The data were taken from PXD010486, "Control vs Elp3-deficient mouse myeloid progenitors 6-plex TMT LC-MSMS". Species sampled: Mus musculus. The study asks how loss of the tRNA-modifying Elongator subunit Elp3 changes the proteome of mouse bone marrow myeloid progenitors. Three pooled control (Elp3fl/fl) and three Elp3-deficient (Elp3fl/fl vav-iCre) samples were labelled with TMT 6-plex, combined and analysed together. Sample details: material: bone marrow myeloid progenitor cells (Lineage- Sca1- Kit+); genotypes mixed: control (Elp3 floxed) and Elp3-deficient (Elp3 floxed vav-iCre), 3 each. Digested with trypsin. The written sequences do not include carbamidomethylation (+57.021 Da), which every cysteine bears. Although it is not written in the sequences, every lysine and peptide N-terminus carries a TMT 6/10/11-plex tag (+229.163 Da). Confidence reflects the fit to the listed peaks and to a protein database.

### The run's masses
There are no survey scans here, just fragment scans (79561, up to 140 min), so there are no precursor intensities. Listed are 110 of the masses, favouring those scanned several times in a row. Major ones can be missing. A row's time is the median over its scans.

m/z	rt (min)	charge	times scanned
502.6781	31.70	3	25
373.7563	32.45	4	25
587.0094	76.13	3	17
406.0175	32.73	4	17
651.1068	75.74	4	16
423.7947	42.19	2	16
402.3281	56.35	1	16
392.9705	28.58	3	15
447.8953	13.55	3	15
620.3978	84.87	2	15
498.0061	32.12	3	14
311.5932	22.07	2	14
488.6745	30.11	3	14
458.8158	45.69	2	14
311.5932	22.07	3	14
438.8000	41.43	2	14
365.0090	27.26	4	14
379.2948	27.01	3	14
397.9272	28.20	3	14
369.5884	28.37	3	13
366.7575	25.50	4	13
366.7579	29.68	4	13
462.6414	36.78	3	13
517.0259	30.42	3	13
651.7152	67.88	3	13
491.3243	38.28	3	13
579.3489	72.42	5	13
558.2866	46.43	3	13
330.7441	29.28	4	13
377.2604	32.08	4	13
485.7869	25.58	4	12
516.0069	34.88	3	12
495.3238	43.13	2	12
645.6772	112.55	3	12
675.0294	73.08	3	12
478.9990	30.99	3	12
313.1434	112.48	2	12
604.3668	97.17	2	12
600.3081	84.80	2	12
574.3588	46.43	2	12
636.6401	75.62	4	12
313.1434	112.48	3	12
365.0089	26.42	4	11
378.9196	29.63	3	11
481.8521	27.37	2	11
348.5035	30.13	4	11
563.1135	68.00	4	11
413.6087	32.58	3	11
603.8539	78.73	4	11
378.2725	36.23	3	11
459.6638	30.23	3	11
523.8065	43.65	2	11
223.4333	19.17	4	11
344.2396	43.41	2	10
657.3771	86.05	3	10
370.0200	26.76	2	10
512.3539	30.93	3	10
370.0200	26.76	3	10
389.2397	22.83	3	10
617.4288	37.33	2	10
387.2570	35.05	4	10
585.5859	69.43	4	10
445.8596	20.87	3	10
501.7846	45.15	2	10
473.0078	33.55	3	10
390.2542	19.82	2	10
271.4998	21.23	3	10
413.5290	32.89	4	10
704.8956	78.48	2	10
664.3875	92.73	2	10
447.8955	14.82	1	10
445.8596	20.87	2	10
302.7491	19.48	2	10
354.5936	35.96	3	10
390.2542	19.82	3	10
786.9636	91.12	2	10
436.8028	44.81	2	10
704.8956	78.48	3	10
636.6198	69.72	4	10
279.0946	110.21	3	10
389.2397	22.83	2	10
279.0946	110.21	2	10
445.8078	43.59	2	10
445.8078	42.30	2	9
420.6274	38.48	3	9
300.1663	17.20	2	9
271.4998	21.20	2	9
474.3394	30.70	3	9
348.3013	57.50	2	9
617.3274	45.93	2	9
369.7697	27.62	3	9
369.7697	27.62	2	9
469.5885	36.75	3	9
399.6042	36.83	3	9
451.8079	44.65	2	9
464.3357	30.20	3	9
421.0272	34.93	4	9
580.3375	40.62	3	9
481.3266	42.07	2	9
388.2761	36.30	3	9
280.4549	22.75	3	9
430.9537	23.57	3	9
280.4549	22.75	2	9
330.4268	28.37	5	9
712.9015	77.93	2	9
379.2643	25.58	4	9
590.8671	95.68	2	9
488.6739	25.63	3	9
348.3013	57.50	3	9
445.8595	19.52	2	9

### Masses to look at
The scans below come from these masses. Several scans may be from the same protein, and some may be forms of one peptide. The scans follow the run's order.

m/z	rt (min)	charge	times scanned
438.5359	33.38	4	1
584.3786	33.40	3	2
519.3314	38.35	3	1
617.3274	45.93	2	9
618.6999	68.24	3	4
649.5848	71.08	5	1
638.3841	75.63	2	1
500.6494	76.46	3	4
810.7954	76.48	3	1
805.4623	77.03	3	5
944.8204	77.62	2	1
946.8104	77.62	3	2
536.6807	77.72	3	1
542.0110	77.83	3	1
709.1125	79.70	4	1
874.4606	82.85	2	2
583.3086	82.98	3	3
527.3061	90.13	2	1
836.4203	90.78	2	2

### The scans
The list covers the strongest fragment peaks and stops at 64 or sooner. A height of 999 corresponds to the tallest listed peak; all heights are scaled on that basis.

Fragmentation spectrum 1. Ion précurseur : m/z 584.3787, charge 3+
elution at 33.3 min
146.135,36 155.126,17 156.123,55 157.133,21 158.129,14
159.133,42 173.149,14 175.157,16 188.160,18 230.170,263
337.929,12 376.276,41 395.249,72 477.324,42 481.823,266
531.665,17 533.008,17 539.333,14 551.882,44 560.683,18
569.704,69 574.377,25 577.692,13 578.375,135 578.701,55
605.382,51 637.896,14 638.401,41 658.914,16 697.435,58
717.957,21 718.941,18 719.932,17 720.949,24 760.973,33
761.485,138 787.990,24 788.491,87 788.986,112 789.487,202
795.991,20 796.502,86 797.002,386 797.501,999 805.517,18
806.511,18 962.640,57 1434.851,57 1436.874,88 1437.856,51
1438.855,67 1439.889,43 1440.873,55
Marked peaks:
230.17 intact tag
376.28 y1
395.25 b3(2+)
477.32 y2
481.82 y5(2+)
539.33 y6(2+)
578.38 prec-H2O(3+)
578.70 prec-NH3(3+)
605.38 y4
761.49 a3
789.49 b3
962.64 y5
Proposed peptide: SKDKGATK (confidence 0.99)
Protein: RNA-binding protein with serine-rich domain 1 (Rnps1, Q99M28)

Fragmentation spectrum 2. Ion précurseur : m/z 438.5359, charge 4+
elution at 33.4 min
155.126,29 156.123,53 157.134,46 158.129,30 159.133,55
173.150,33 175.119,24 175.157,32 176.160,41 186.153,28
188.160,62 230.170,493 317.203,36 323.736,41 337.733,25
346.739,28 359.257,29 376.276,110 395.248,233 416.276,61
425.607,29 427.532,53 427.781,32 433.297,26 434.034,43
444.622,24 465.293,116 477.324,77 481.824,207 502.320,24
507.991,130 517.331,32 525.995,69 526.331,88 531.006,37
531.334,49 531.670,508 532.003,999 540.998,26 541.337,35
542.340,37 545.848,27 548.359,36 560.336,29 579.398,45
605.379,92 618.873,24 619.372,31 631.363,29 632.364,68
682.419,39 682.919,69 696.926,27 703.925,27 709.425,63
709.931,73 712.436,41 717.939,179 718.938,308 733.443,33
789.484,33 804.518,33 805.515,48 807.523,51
The same neutral mass as scan 1, in a different charge state and at about the same time. Shared peaks include that scan's b3, b3(2+), y1, y2, y4 and y5(2+).
Marked peaks:
230.17 intact tag
317.20 b1
337.73 b2(2+)
376.28 y1
395.25 b3(2+)
425.61 b6(3+)
434.03 prec-H2O(4+)
477.32 y2
481.82 y5(2+)
531.33 y3-NH3
548.36 y3
605.38 y4
789.48 b3
Proposed peptide: SKDKGATK (confidence 0.99)
Protein: RNA-binding protein with serine-rich domain 1 (Rnps1, Q99M28)

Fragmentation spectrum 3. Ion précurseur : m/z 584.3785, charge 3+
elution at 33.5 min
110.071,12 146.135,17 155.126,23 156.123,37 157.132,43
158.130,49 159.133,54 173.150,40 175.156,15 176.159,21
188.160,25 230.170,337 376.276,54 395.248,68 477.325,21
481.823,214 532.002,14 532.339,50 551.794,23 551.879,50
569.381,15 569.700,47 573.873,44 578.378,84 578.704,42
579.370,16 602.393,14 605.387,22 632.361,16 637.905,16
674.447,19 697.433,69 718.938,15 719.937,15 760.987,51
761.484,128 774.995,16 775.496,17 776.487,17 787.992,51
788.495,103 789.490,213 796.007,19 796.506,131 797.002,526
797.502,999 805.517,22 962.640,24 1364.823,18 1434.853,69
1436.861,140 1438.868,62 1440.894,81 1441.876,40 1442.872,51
Same precursor as scan 1 and at about the same time. Recurring here: that scan's b3, b3(2+), y1, y2, y4, y5 and y5(2+).
Marked peaks:
230.17 intact tag
376.28 y1
395.25 b3(2+)
477.33 y2
481.82 y5(2+)
573.87 b4(2+)
578.38 prec-H2O(3+)
578.70 prec-NH3(3+)
602.39 b5(2+)
605.39 y4
637.91 b6(2+)
674.45 b2
761.48 a3
789.49 b3
962.64 y5
Proposed peptide: SKDKGATK (confidence 0.95)
Protein: RNA-binding protein with serine-rich domain 1 (Rnps1, Q99M28)

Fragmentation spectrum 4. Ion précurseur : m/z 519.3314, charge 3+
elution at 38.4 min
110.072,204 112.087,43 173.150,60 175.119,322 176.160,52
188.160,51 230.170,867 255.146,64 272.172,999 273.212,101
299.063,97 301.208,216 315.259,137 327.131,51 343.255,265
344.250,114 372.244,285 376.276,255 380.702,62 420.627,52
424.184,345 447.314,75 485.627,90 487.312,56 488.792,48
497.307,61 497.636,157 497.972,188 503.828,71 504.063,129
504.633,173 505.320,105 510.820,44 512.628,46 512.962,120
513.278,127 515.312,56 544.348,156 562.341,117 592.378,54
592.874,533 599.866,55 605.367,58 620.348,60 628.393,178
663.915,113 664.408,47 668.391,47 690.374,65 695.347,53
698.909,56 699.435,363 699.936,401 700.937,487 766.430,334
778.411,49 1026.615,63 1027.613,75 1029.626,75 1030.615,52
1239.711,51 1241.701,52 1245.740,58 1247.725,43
Marked peaks:
230.17 intact tag
273.21 a1
301.21 b1
344.25 a2
372.24 b2
376.28 y1
487.31 y5-NH3(2+)
505.32 y2
544.35 y6(2+)
562.34 y3
592.87 y7(2+)
628.39 y8(2+)
Proposed peptide: AAPPAKGQ(deam)K (confidence 0.99)
Protein: Large ribosomal subunit protein eL14 (Rpl14, Q9CR57)

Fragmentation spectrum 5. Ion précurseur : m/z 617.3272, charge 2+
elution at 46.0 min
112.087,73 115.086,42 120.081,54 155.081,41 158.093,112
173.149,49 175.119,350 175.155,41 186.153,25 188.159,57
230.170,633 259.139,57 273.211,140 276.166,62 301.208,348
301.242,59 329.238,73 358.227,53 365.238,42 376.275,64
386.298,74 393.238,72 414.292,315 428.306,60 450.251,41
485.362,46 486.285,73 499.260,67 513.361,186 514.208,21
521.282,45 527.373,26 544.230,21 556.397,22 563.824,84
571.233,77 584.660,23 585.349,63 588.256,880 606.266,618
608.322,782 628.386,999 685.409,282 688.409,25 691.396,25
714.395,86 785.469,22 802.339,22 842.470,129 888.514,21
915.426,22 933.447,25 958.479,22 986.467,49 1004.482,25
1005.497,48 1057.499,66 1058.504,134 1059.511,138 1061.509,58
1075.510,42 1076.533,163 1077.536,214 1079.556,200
Marked peaks:
112.09 R-NH3 immonium
158.09 y1-NH3
175.12 y1
230.17 intact tag
259.14 y2-NH3
273.21 a1
276.17 y2
301.21 b1
386.30 a2
414.29 b2
485.36 a3
513.36 b3
588.26 y5-H2O
606.27 y5
608.32 prec-H2O(2+)
628.39 b4
685.41 b5
933.45 y8
958.48 b7
Proposed peptide: ALVDGP(ox)CTR (confidence 0.90)
Protein: Large ribosomal subunit protein eL14 (Rpl14, Q9CR57)

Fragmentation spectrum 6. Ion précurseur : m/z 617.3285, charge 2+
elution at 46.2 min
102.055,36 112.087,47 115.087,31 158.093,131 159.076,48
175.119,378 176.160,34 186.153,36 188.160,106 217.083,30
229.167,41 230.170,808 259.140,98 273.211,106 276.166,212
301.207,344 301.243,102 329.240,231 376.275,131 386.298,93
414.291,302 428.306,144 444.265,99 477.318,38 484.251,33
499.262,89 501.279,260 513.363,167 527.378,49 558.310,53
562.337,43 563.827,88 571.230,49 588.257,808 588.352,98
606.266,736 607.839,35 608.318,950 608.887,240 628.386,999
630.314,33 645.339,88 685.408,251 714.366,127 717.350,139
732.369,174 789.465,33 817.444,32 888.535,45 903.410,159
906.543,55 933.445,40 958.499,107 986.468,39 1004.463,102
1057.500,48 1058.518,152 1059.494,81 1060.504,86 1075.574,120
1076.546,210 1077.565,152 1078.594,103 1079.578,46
Same precursor as scan 5 and at about the same time. Recurring here: scan 5's b2, b3, b4, b5, y1, y2, y5 and y8.
Marked peaks:
112.09 R-NH3 immonium
158.09 y1-NH3
175.12 y1
230.17 intact tag
259.14 y2-NH3
273.21 a1
276.17 y2
301.21 b1
386.30 a2
414.29 b2
513.36 b3
588.26 y5-H2O
606.27 y5
608.32 prec-H2O(2+)
628.39 b4
685.41 b5
933.45 y8
Proposed peptide: ALVDGP(ox)CTR (confidence 0.90)
Protein: Large ribosomal subunit protein eL14 (Rpl14, Q9CR57)

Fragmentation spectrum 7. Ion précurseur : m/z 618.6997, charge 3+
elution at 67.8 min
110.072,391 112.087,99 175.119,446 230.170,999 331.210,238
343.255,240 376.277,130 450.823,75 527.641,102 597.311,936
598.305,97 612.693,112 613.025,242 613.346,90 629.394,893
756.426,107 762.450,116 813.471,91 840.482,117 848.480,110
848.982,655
Marked peaks:
110.07 H immonium
112.09 R-NH3 immonium
175.12 y1
230.17 intact tag
331.21 y3
343.26 b1
450.82 b4(2+)
597.31 y5
612.69 prec-H2O(3+)
613.03 prec-NH3(3+)
629.39 b7(2+)
756.43 y11(2+)
762.45 b9(2+)
840.48 b11(2+)
Proposed peptide: IISKIEN(deam)HEGVR (confidence 0.70)
Protein: Pyruvate kinase PKM (Pkm, P52480), if the peptide is right

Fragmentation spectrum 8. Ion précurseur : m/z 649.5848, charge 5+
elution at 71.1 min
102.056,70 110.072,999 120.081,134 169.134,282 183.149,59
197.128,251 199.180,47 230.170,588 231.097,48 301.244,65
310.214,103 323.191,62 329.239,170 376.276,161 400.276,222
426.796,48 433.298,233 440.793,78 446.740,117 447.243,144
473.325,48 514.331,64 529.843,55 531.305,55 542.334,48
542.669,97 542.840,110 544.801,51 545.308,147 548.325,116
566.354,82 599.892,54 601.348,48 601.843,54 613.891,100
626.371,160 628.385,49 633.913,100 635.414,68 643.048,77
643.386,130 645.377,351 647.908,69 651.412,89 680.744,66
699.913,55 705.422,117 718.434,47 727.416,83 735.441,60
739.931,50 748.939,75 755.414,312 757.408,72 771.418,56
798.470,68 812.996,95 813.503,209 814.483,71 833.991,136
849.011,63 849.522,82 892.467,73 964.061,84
Marked peaks:
102.06 E immonium
110.07 H immonium
230.17 intact tag
301.24 a1
329.24 b1
376.28 y1
400.28 b2
446.74 b6(2+)
447.24 b6(2+)+i
542.67 y10(3+)
626.37 b4
643.05 y13(3+)
643.39 y13(3+)+i
651.41 y7(2+)
680.74 y14(3+)
699.91 y8-NH3(2+)
718.43 y15(3+)
727.42 a5
755.41 b5
813.50 y10(2+)
849.01 y11(2+)
892.47 b6
964.06 y13(2+)
Proposed peptide: VAPEEHPTLLTEAPLNPKAN(deam)REK isolated at M+1 (confidence 0.30); else VAPEEHPTLLTEAPLNPKANREK isolated at M+2 (confidence 0.30); else VAPEEHPTLLTEAPLN(deam)PKANREK isolated at M+1 (confidence 0.05)
The 1 Da shift has two readings: isotope or deamidation.
Protein: Actin, alpha skeletal muscle (Acta1, P68134) (or a close relative), if the peptide is right

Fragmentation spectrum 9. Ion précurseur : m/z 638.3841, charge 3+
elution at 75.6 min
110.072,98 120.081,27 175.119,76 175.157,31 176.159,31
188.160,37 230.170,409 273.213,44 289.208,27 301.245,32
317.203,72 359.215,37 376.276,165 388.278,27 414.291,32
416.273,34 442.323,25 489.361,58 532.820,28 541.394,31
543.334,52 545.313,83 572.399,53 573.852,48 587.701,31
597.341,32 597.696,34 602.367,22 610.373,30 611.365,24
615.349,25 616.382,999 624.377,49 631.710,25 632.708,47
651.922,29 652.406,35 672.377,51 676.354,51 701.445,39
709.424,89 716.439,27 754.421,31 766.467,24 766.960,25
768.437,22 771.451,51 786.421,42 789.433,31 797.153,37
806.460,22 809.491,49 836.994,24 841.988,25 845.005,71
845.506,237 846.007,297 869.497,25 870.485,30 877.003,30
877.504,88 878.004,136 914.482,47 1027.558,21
Marked peaks:
230.17 intact tag
289.21 a1
317.20 b1
376.28 y1
388.28 a2
416.27 b2
489.36 y2
545.31 b3
572.40 y3-CH4SO
573.85 b6(2+)
616.38 prec-CH4SO(3+)
631.71 prec-H2O(3+)
676.35 b4
701.45 y4-CH4SO
768.44 b9(2+)
789.43 b5
Proposed peptide: SVEMLKEM(ox)IK isolated at M+2 (confidence 0.90)
Protein: Pyruvate kinase PKM (Pkm, P52480)

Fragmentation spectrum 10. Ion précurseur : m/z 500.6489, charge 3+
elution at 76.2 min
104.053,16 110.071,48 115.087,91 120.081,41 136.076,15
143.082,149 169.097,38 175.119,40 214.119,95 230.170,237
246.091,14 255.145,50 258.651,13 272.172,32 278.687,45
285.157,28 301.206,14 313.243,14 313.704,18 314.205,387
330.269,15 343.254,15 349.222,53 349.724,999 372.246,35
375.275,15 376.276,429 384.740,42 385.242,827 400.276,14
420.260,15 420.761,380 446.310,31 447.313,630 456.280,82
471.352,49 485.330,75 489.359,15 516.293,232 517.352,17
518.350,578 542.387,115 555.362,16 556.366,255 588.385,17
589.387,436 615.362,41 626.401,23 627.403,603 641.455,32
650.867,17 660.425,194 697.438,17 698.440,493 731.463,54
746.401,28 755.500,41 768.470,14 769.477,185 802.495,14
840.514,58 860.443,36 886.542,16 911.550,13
Marked peaks:
115.09 int(AA-CO)
143.08 int(AA)
214.12 int(AAA)
230.17 intact tag
285.16 int(AAAA)
301.21 b1
372.25 b2
376.28 y1
447.31 y2
485.33 b3
518.35 y3
556.37 b4
589.39 y4
627.40 b5
660.43 y5
698.44 b6
731.46 y6
769.48 b7
802.50 y7
840.51 b8
911.55 b9
Proposed peptide: AAIAAAAAAAAAK (confidence 0.99)
Protein: Large ribosomal subunit protein eL14 (Rpl14, Q9CR57)

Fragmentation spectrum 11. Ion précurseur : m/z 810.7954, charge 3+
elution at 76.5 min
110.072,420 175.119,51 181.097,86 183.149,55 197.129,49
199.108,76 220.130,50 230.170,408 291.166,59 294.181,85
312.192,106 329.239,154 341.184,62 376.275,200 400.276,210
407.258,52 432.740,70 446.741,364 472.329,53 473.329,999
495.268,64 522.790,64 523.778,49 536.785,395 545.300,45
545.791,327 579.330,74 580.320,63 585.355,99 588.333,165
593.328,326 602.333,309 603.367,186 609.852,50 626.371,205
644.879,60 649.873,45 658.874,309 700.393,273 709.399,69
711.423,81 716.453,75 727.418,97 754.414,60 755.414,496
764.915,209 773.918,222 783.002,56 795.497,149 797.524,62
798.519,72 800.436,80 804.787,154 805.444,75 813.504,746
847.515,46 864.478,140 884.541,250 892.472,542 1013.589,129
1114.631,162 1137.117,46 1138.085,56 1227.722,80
Marked peaks: no assignments
Proposed peptide: none found

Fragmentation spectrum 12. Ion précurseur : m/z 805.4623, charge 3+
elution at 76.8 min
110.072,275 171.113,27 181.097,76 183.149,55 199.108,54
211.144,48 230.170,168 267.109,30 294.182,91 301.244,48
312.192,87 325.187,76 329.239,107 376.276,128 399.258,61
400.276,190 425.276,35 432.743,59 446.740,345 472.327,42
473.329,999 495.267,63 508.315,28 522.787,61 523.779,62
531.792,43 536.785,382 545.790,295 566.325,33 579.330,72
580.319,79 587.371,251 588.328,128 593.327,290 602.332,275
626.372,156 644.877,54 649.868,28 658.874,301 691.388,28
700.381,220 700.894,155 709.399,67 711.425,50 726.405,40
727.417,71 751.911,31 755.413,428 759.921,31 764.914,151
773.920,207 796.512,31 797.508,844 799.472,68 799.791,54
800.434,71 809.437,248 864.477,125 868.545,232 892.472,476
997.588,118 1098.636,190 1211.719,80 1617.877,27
Marked peaks:
110.07 H immonium
171.11 int(PT-CO)
181.10 int(PT-H2O)
183.15 int(PL-CO)
199.11 int(PT)
211.14 int(PL)
230.17 intact tag
267.11 int(EH)
294.18 int(PTL-H2O)
301.24 a1
312.19 int(PTL)
325.19 int(PLN)
329.24 b1
376.28 y1
399.26 y5(2+)
400.28 b2
425.28 int(PTLL)
446.74 b6(2+)
473.33 y2
495.27 b7(2+)
536.79 b8-H2O(2+)
545.79 b8(2+)
587.37 y3
593.33 b9-H2O(2+)
602.33 b9(2+)
626.37 b4
649.87 b10-H2O(2+)
658.87 b10(2+)
709.40 b11(2+)
727.42 a5
755.41 b5
764.91 b12-H2O(2+)
773.92 b12(2+)
797.51 y5
799.79 prec-NH3(3+)
800.43 b13-H2O(2+)
809.44 b13(2+)
864.48 a6
868.55 y6
892.47 b6
997.59 y7
1098.64 y8
1211.72 y9
1617.88 b13
Proposed peptide: VAPEEHPTLLTEAPLNPK (confidence 0.99)
Protein: Actin, alpha skeletal muscle (Acta1, P68134) (or a close relative)

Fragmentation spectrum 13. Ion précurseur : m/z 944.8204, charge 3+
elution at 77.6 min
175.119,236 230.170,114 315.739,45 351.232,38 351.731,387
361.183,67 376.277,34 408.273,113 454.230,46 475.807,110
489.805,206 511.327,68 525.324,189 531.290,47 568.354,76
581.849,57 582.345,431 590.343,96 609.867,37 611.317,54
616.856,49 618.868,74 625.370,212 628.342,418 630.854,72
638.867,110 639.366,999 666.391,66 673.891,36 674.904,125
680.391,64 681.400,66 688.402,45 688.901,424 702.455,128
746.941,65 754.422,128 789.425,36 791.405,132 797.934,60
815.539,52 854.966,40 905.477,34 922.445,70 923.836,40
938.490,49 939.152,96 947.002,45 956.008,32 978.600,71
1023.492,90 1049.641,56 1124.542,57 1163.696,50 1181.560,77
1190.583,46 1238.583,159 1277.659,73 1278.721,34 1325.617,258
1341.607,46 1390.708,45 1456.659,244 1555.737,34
Marked peaks:
175.12 y1
230.17 intact tag
351.73 b2(2+)
361.18 y3
408.27 b3(2+)
454.23 int(PGIAD)
489.81 b4(2+)
525.32 b5(2+)
531.29 y5
582.35 b6(2+)
611.32 y6-NH3
628.34 y6
630.85 b7-NH3(2+)
639.37 b7(2+)
680.39 b8-NH3(2+)
688.90 b8(2+)
702.46 b2
754.42 b9(2+)
789.43 b10-NH3(2+)
791.41 y7
797.93 b10(2+)
815.54 b3
854.97 b12(2+)
905.48 b13(2+)
922.45 y8
939.15 prec-NH3(3+)
947.00 b14-H2O(2+)
956.01 b14(2+)
978.60 b4
1023.49 y9
1049.64 b5
1124.54 y10
1181.56 y11
1238.58 y12
1325.62 y13
1456.66 y14
1555.74 y15
Proposed peptide: KDLYANNVMSGGTTMYPGIADR (confidence 0.99)
Protein: Actin, alpha skeletal muscle (Acta1, P68134)

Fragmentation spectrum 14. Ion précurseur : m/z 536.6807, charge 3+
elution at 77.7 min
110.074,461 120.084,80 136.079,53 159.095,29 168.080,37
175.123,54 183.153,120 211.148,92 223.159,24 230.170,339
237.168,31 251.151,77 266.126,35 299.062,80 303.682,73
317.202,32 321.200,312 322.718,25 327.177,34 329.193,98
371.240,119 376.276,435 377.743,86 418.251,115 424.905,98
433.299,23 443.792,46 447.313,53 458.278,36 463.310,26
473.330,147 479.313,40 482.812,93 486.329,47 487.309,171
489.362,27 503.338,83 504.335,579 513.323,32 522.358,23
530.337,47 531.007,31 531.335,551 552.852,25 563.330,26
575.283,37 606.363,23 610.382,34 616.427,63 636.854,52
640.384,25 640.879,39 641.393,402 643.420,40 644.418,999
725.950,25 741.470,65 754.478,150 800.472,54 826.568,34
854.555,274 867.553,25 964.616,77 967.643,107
Marked peaks:
230.17 intact tag
251.15 int(LH)
266.13 int(HQ)
317.20 b1
321.20 y3(2+)
376.28 y1
377.74 y4(2+)
418.25 b2
482.81 y6(2+)
487.31 y2-NH3
503.34 a3
504.34 y2
513.32 b3-H2O
531.01 prec-NH3(3+)
531.34 b3
552.85 b8(2+)
616.43 a4
641.39 y3
644.42 b4
741.47 b5
754.48 y4
854.56 b6
964.62 y6
967.64 b7
Proposed peptide: STLIPILHQK (confidence 0.99)
Protein: Sister chromatid cohesion protein PDS5 homolog A (Pds5a, Q6A026)

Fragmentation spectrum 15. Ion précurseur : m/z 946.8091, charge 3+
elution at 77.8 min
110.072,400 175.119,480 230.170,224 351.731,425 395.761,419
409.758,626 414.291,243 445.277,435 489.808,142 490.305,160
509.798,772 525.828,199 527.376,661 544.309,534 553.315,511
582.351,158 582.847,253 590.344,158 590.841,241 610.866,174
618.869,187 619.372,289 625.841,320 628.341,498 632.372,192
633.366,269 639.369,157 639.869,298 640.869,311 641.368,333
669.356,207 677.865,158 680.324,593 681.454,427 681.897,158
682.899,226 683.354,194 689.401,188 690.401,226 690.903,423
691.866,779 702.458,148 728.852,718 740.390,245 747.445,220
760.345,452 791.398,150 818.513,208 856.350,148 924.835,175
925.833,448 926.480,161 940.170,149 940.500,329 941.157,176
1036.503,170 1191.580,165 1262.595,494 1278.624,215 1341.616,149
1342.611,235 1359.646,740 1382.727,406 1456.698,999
Marked peaks:
110.07 H immonium
175.12 y1
230.17 intact tag
409.76 b6(2+)
414.29 b2
445.28 b7(2+)
509.80 b8(2+)
527.38 b3
544.31 b9-H2O(2+)
553.32 b9(2+)
625.84 b10-H2O(2+)
680.32 y11(2+)
681.45 b5
683.35 b11-NH3(2+)
691.87 b11(2+)
728.85 y12(2+)
740.39 b12(2+)
760.35 y6
818.51 b6
1036.50 y8
1262.60 y10
1342.61 y11-NH3
1359.65 y11
1382.73 b11
1456.70 y12
Proposed peptide: LALPGHAESYNPPPEYLPTEEER (confidence 0.99)
Protein: Ribosome biogenesis protein BOP1 (Bop1, P97452)

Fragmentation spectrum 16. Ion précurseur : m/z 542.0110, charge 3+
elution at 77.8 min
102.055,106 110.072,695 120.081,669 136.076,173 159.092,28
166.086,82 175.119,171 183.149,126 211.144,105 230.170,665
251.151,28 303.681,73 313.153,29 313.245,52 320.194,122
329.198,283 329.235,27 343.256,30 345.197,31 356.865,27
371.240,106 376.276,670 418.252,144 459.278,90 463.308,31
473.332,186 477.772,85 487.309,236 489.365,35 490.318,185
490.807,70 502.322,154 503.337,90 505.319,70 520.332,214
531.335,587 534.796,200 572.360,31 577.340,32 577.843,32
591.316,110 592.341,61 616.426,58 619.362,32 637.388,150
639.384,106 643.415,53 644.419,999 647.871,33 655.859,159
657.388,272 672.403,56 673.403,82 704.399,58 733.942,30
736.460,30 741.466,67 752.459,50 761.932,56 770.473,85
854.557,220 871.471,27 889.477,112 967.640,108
Compared with scan 14, the neutral mass is about 15.99 Da heavier. Recurring here: scan 14's b2, b3, b4, b5, b6, b7 and y1. Moved by the same mass, divided by the ion's charge: scan 14's y3 to 657.39, y3(2+) to 329.20, y4 to 770.47, y6(2+) to 490.81.
Marked peaks:
110.07 H immonium
183.15 int(IP-CO)
211.14 int(IP)
230.17 intact tag
329.20 y3(2+)
376.28 y1
418.25 b2
487.31 y2-NH3
490.81 y6(2+)
503.34 a3
531.34 b3
616.43 a4
644.42 b4
657.39 y3
741.47 b5
752.46 y4-H2O
770.47 y4
854.56 b6
967.64 b7
Proposed peptide: STLIPILH(ox)QK (confidence 0.60)
Protein: Sister chromatid cohesion protein PDS5 homolog A (Pds5a, Q6A026), if the peptide is right

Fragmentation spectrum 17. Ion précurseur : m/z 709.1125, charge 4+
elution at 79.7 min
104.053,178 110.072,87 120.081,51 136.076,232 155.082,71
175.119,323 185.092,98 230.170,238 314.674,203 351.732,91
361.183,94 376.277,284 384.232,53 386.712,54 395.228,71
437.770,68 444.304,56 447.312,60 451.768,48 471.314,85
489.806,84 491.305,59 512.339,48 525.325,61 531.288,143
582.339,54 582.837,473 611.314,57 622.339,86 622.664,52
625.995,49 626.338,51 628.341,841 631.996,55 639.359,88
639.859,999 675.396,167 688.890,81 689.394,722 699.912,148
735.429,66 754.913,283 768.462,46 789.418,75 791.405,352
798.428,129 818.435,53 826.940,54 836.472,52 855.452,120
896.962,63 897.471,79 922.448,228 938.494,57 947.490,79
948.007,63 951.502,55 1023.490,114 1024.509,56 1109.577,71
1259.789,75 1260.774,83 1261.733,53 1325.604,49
Against scan 13, this peptide measures about 0.98 Da heavier. Shared peaks include scan 13's y1, y3, y5, y6, y7, y8, y9 and y13. Moved by the same mass, divided by the ion's charge: that scan's b6(2+) to 582.84, b7(2+) to 639.86, b8(2+) to 689.39, b9(2+) to 754.91, b10(2+) to 798.43.
Marked peaks:
104.05 M immonium
136.08 Y immonium
155.08 int(PG)
175.12 y1
230.17 intact tag
314.67 y6(2+)
351.73 b2(2+)
361.18 y3
489.81 b4(2+)
525.33 b5(2+)
531.29 y5
582.84 b6(2+)
611.31 y6-NH3
628.34 y6
639.86 b7(2+)
689.39 b8(2+)
754.91 b9(2+)
789.42 b10-H2O(2+)
791.41 y7
798.43 b10(2+)
826.94 b11(2+)
855.45 b12(2+)
896.96 b13-H2O(2+)
897.47 b13-H2O(2+)+i
922.45 y8
947.49 b14-H2O(2+)
1023.49 y9
1325.60 y13
Proposed peptide: KDLYAN(deam)NVMSGGTTMYPGIADR (confidence 0.85); else KDLYANN(deam)VMSGGTTMYPGIADR (confidence 0.15)
These differ only in where the modification sits.
Protein: Actin, alpha skeletal muscle (Acta1, P68134)

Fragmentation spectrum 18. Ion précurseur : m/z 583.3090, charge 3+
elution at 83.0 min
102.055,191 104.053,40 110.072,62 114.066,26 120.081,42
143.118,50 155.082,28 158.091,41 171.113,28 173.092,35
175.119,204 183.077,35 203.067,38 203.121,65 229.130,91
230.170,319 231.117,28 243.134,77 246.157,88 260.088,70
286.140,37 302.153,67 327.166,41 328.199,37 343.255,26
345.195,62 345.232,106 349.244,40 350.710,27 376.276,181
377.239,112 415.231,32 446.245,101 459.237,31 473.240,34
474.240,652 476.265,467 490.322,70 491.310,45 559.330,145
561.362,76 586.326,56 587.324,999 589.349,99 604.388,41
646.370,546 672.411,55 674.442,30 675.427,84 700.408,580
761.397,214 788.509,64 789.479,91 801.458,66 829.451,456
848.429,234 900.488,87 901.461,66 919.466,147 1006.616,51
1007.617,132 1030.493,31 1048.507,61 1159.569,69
Marked peaks:
102.06 E immonium
104.05 M immonium
143.12 int(GI-CO)
158.09 y1-NH3
171.11 int(GI)
175.12 y1
203.07 int(SD)
203.12 int(MV-CO)
229.13 y2-NH3
230.17 intact tag
231.12 int(MV)
243.13 int(EI)
246.16 y2
260.09 int(SDG)
286.14 int(DGI)
302.15 int(GIM)
328.20 y3-NH3
345.20 b1
446.25 a2
459.24 y4-NH3
474.24 b2
476.27 y4
559.33 a3
587.32 b3
589.35 y5
646.37 y6
672.41 a4
700.41 b4
761.40 y7
801.46 a5
829.45 b5
848.43 y8
900.49 b6
901.46 y9-H2O
919.47 y9
1030.49 y10-H2O
1048.51 y10
1159.57 b9
Proposed peptide: DEILEASDGIMVAR (confidence 0.99)
Protein: Pyruvate kinase PKM (Pkm, P52480)

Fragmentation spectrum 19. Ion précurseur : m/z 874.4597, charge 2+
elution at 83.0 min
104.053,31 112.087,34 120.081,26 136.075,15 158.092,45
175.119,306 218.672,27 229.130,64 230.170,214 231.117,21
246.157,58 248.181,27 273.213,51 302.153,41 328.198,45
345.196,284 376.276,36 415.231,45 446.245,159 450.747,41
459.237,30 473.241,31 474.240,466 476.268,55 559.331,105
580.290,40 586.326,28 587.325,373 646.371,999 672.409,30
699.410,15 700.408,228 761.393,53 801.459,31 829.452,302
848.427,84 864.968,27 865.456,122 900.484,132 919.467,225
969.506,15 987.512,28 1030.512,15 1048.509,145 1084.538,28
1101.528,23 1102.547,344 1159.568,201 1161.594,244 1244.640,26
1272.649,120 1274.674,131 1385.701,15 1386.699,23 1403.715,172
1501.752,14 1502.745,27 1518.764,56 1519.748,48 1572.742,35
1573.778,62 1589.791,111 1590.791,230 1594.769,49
Same neutral mass as scan 18, in a different charge state and at about the same time. Shared peaks include that scan's y1, y2, y4, y6, y7, y8, y9 and y10.
Marked peaks:
104.05 M immonium
112.09 R-NH3 immonium
158.09 y1-NH3
175.12 y1
229.13 y2-NH3
230.17 intact tag
231.12 int(MV)
246.16 y2
302.15 int(GIM)
328.20 y3-NH3
345.20 b1
446.25 a2
459.24 y4-NH3
474.24 b2
476.27 y4
559.33 a3
587.33 b3
646.37 y6
672.41 a4
700.41 b4
761.39 y7
801.46 a5
829.45 b5
848.43 y8
865.46 prec-H2O(2+)
900.48 b6
919.47 y9
969.51 b7-H2O
987.51 b7
1030.51 y10-H2O
1048.51 y10
1084.54 b8-H2O
1102.55 b8
1159.57 b9
1161.59 y11
1272.65 b10
1274.67 y12
1386.70 y13-NH3
1502.75 b12
1573.78 b13
Proposed peptide: DEILEASDGIMVAR (confidence 0.99)
Protein: Pyruvate kinase PKM (Pkm, P52480)

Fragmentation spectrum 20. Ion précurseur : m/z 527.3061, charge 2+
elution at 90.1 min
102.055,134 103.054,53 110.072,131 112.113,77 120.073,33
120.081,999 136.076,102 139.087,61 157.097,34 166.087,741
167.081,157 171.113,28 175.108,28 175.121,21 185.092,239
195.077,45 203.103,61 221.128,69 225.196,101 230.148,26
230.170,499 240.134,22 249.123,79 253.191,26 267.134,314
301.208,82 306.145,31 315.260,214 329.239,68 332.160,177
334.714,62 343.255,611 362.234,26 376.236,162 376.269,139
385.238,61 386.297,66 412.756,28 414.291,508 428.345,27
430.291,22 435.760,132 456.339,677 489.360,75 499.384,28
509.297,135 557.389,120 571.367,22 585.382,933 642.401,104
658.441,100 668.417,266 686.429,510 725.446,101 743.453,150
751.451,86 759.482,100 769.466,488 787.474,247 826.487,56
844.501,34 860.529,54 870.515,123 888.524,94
Marked peaks:
102.06 E immonium
120.08 F immonium
166.09 y1
175.11 int(TT-CO)
185.09 int(TT-H2O)
203.10 int(TT)
230.17 intact tag
249.12 y2-H2O
267.13 y2
315.26 a1
343.26 b1
428.35 a2
456.34 b2
557.39 a3
585.38 b3
668.42 b4-H2O
686.43 b4
759.48 a5
769.47 b5-H2O
787.47 b5
860.53 a6
870.52 b6-H2O
888.52 b6
Proposed peptide: ILETTTF (confidence 0.99)
Protein: UDP-glucose:glycoprotein glucosyltransferase 1 (Uggt1, Q6P5E4)

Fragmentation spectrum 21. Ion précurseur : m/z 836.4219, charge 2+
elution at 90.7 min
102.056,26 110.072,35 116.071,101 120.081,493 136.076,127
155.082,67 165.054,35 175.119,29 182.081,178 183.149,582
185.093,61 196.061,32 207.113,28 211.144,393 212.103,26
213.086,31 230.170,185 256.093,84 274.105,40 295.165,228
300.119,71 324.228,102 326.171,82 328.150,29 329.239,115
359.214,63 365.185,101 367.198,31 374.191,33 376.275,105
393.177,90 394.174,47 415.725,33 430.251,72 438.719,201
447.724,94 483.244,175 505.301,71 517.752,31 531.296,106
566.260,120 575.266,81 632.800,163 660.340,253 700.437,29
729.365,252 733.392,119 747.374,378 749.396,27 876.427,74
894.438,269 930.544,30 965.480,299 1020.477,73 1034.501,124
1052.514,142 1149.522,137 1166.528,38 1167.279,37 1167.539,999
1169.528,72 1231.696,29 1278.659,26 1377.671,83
Marked peaks:
102.06 E immonium
120.08 F immonium
136.08 Y immonium
182.08 y1
183.15 int(PI-CO)
185.09 int(DP-CO)
211.14 int(PI)
213.09 int(DP)
230.17 intact tag
256.09 int(ASD-H2O)
274.11 int(ASD)
295.17 y2
300.12 int(SDP)
324.23 int(PIL)
326.17 int(DPI)
359.21 b1
393.18 int(SFAS)
430.25 b2
505.30 y4
531.30 b3
660.34 b4
729.37 b5-H2O
747.37 b5
876.43 b6-H2O
894.44 b6
965.48 b7
1034.50 b8-H2O
1052.51 b8
1149.52 b9-H2O
1167.54 b9
1377.67 b11
Proposed peptide: EATESFASDPILY (confidence 0.99)
Protein: Pyruvate kinase PKM (Pkm, P52480)

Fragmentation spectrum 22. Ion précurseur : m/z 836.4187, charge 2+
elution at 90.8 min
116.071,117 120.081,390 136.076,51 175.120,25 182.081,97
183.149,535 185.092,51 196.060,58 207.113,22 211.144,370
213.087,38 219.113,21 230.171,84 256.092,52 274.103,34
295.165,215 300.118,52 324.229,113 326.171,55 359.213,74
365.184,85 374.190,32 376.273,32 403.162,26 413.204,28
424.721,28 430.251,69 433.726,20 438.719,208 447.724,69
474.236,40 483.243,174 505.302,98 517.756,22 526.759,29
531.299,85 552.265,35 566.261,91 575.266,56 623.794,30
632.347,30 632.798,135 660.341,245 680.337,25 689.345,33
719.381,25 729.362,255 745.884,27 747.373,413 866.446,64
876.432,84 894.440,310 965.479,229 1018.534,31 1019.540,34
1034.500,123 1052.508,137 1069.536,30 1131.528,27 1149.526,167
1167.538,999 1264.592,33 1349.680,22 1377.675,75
Same precursor as scan 21 and at about the same time. Recurring here: scan 21's b6, b7, b8, b9, b11, y1, y2 and y4.
Marked peaks:
120.08 F immonium
136.08 Y immonium
182.08 y1
183.15 int(PI-CO)
185.09 int(DP-CO)
211.14 int(PI)
213.09 int(DP)
219.11 int(FA)
230.17 intact tag
256.09 int(ASD-H2O)
274.10 int(ASD)
295.17 y2
300.12 int(SDP)
324.23 int(PIL)
326.17 int(DPI)
359.21 b1
413.20 int(SDPI)
430.25 b2
505.30 y4
531.30 b3
632.35 a4
660.34 b4
689.35 y6-H2O
719.38 a5
729.36 b5-H2O
747.37 b5
866.45 a6
876.43 b6-H2O
894.44 b6
965.48 b7
1034.50 b8-H2O
1052.51 b8
1149.53 b9-H2O
1167.54 b9
1264.59 b10
1349.68 a11
1377.68 b11
Proposed peptide: EATESFASDPILY (confidence 0.99)
Protein: Pyruvate kinase PKM (Pkm, P52480)

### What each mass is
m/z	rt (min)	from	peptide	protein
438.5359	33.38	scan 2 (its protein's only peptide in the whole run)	SKDKGATK	Rnps1 (rests on one peptide)
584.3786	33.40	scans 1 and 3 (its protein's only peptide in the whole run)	SKDKGATK	Rnps1 (rests on one peptide)
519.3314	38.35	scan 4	AAPPAKGQ(deam)K	Rpl14
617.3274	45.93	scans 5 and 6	ALVDGP(ox)CTR	Rpl14
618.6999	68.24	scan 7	IISKIEN(deam)HEGVR (uncertain)	Pkm, if the peptide is right
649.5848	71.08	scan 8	VAPEEHPTLLTEAPLNPKAN(deam)REK isolated at M+1 (only a guess)	Acta1 (or a close relative), if the peptide is right
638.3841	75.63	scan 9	SVEMLKEM(ox)IK isolated at M+2	Pkm
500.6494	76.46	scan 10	AAIAAAAAAAAAK	Rpl14
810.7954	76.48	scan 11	no label	-
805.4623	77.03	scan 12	VAPEEHPTLLTEAPLNPK	Acta1 (or a close relative)
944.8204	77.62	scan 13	KDLYANNVMSGGTTMYPGIADR	Acta1
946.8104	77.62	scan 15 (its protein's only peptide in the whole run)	LALPGHAESYNPPPEYLPTEEER	Bop1 (rests on one peptide)
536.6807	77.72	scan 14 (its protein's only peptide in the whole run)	STLIPILHQK	Pds5a (rests on one peptide)
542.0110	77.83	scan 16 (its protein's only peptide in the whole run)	STLIPILH(ox)QK (uncertain)	Pds5a, if the peptide is right (rests on one peptide)
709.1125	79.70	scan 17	KDLYAN(deam)NVMSGGTTMYPGIADR (site uncertain)	Acta1
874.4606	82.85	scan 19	DEILEASDGIMVAR	Pkm
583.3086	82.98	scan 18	DEILEASDGIMVAR	Pkm
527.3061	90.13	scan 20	ILETTTF	Uggt1
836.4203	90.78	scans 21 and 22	EATESFASDPILY	Pkm

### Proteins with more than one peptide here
- Scans 4, 5, 6 and 10: 3 peptides of Large ribosomal subunit protein eL14 (Rpl14, Q9CR57). These scans cover residues 36-44, 148-160 and 190-198 of its 217 residues.
- Scans 9, 18, 19, 21 and 22: 3 peptides of Pyruvate kinase PKM (Pkm, P52480). These scans cover residues 57-66, 93-105 and 281-294 of its 531 residues. Scan 7 may belong here too.
- Scans 12, 13 and 17: 2 peptides of Actin, alpha skeletal muscle (Acta1, P68134). These scans cover residues 98-115 and 293-314 of its 377 residues. 1 of the peptides could also come from a close relative. Scan 8 may belong here too.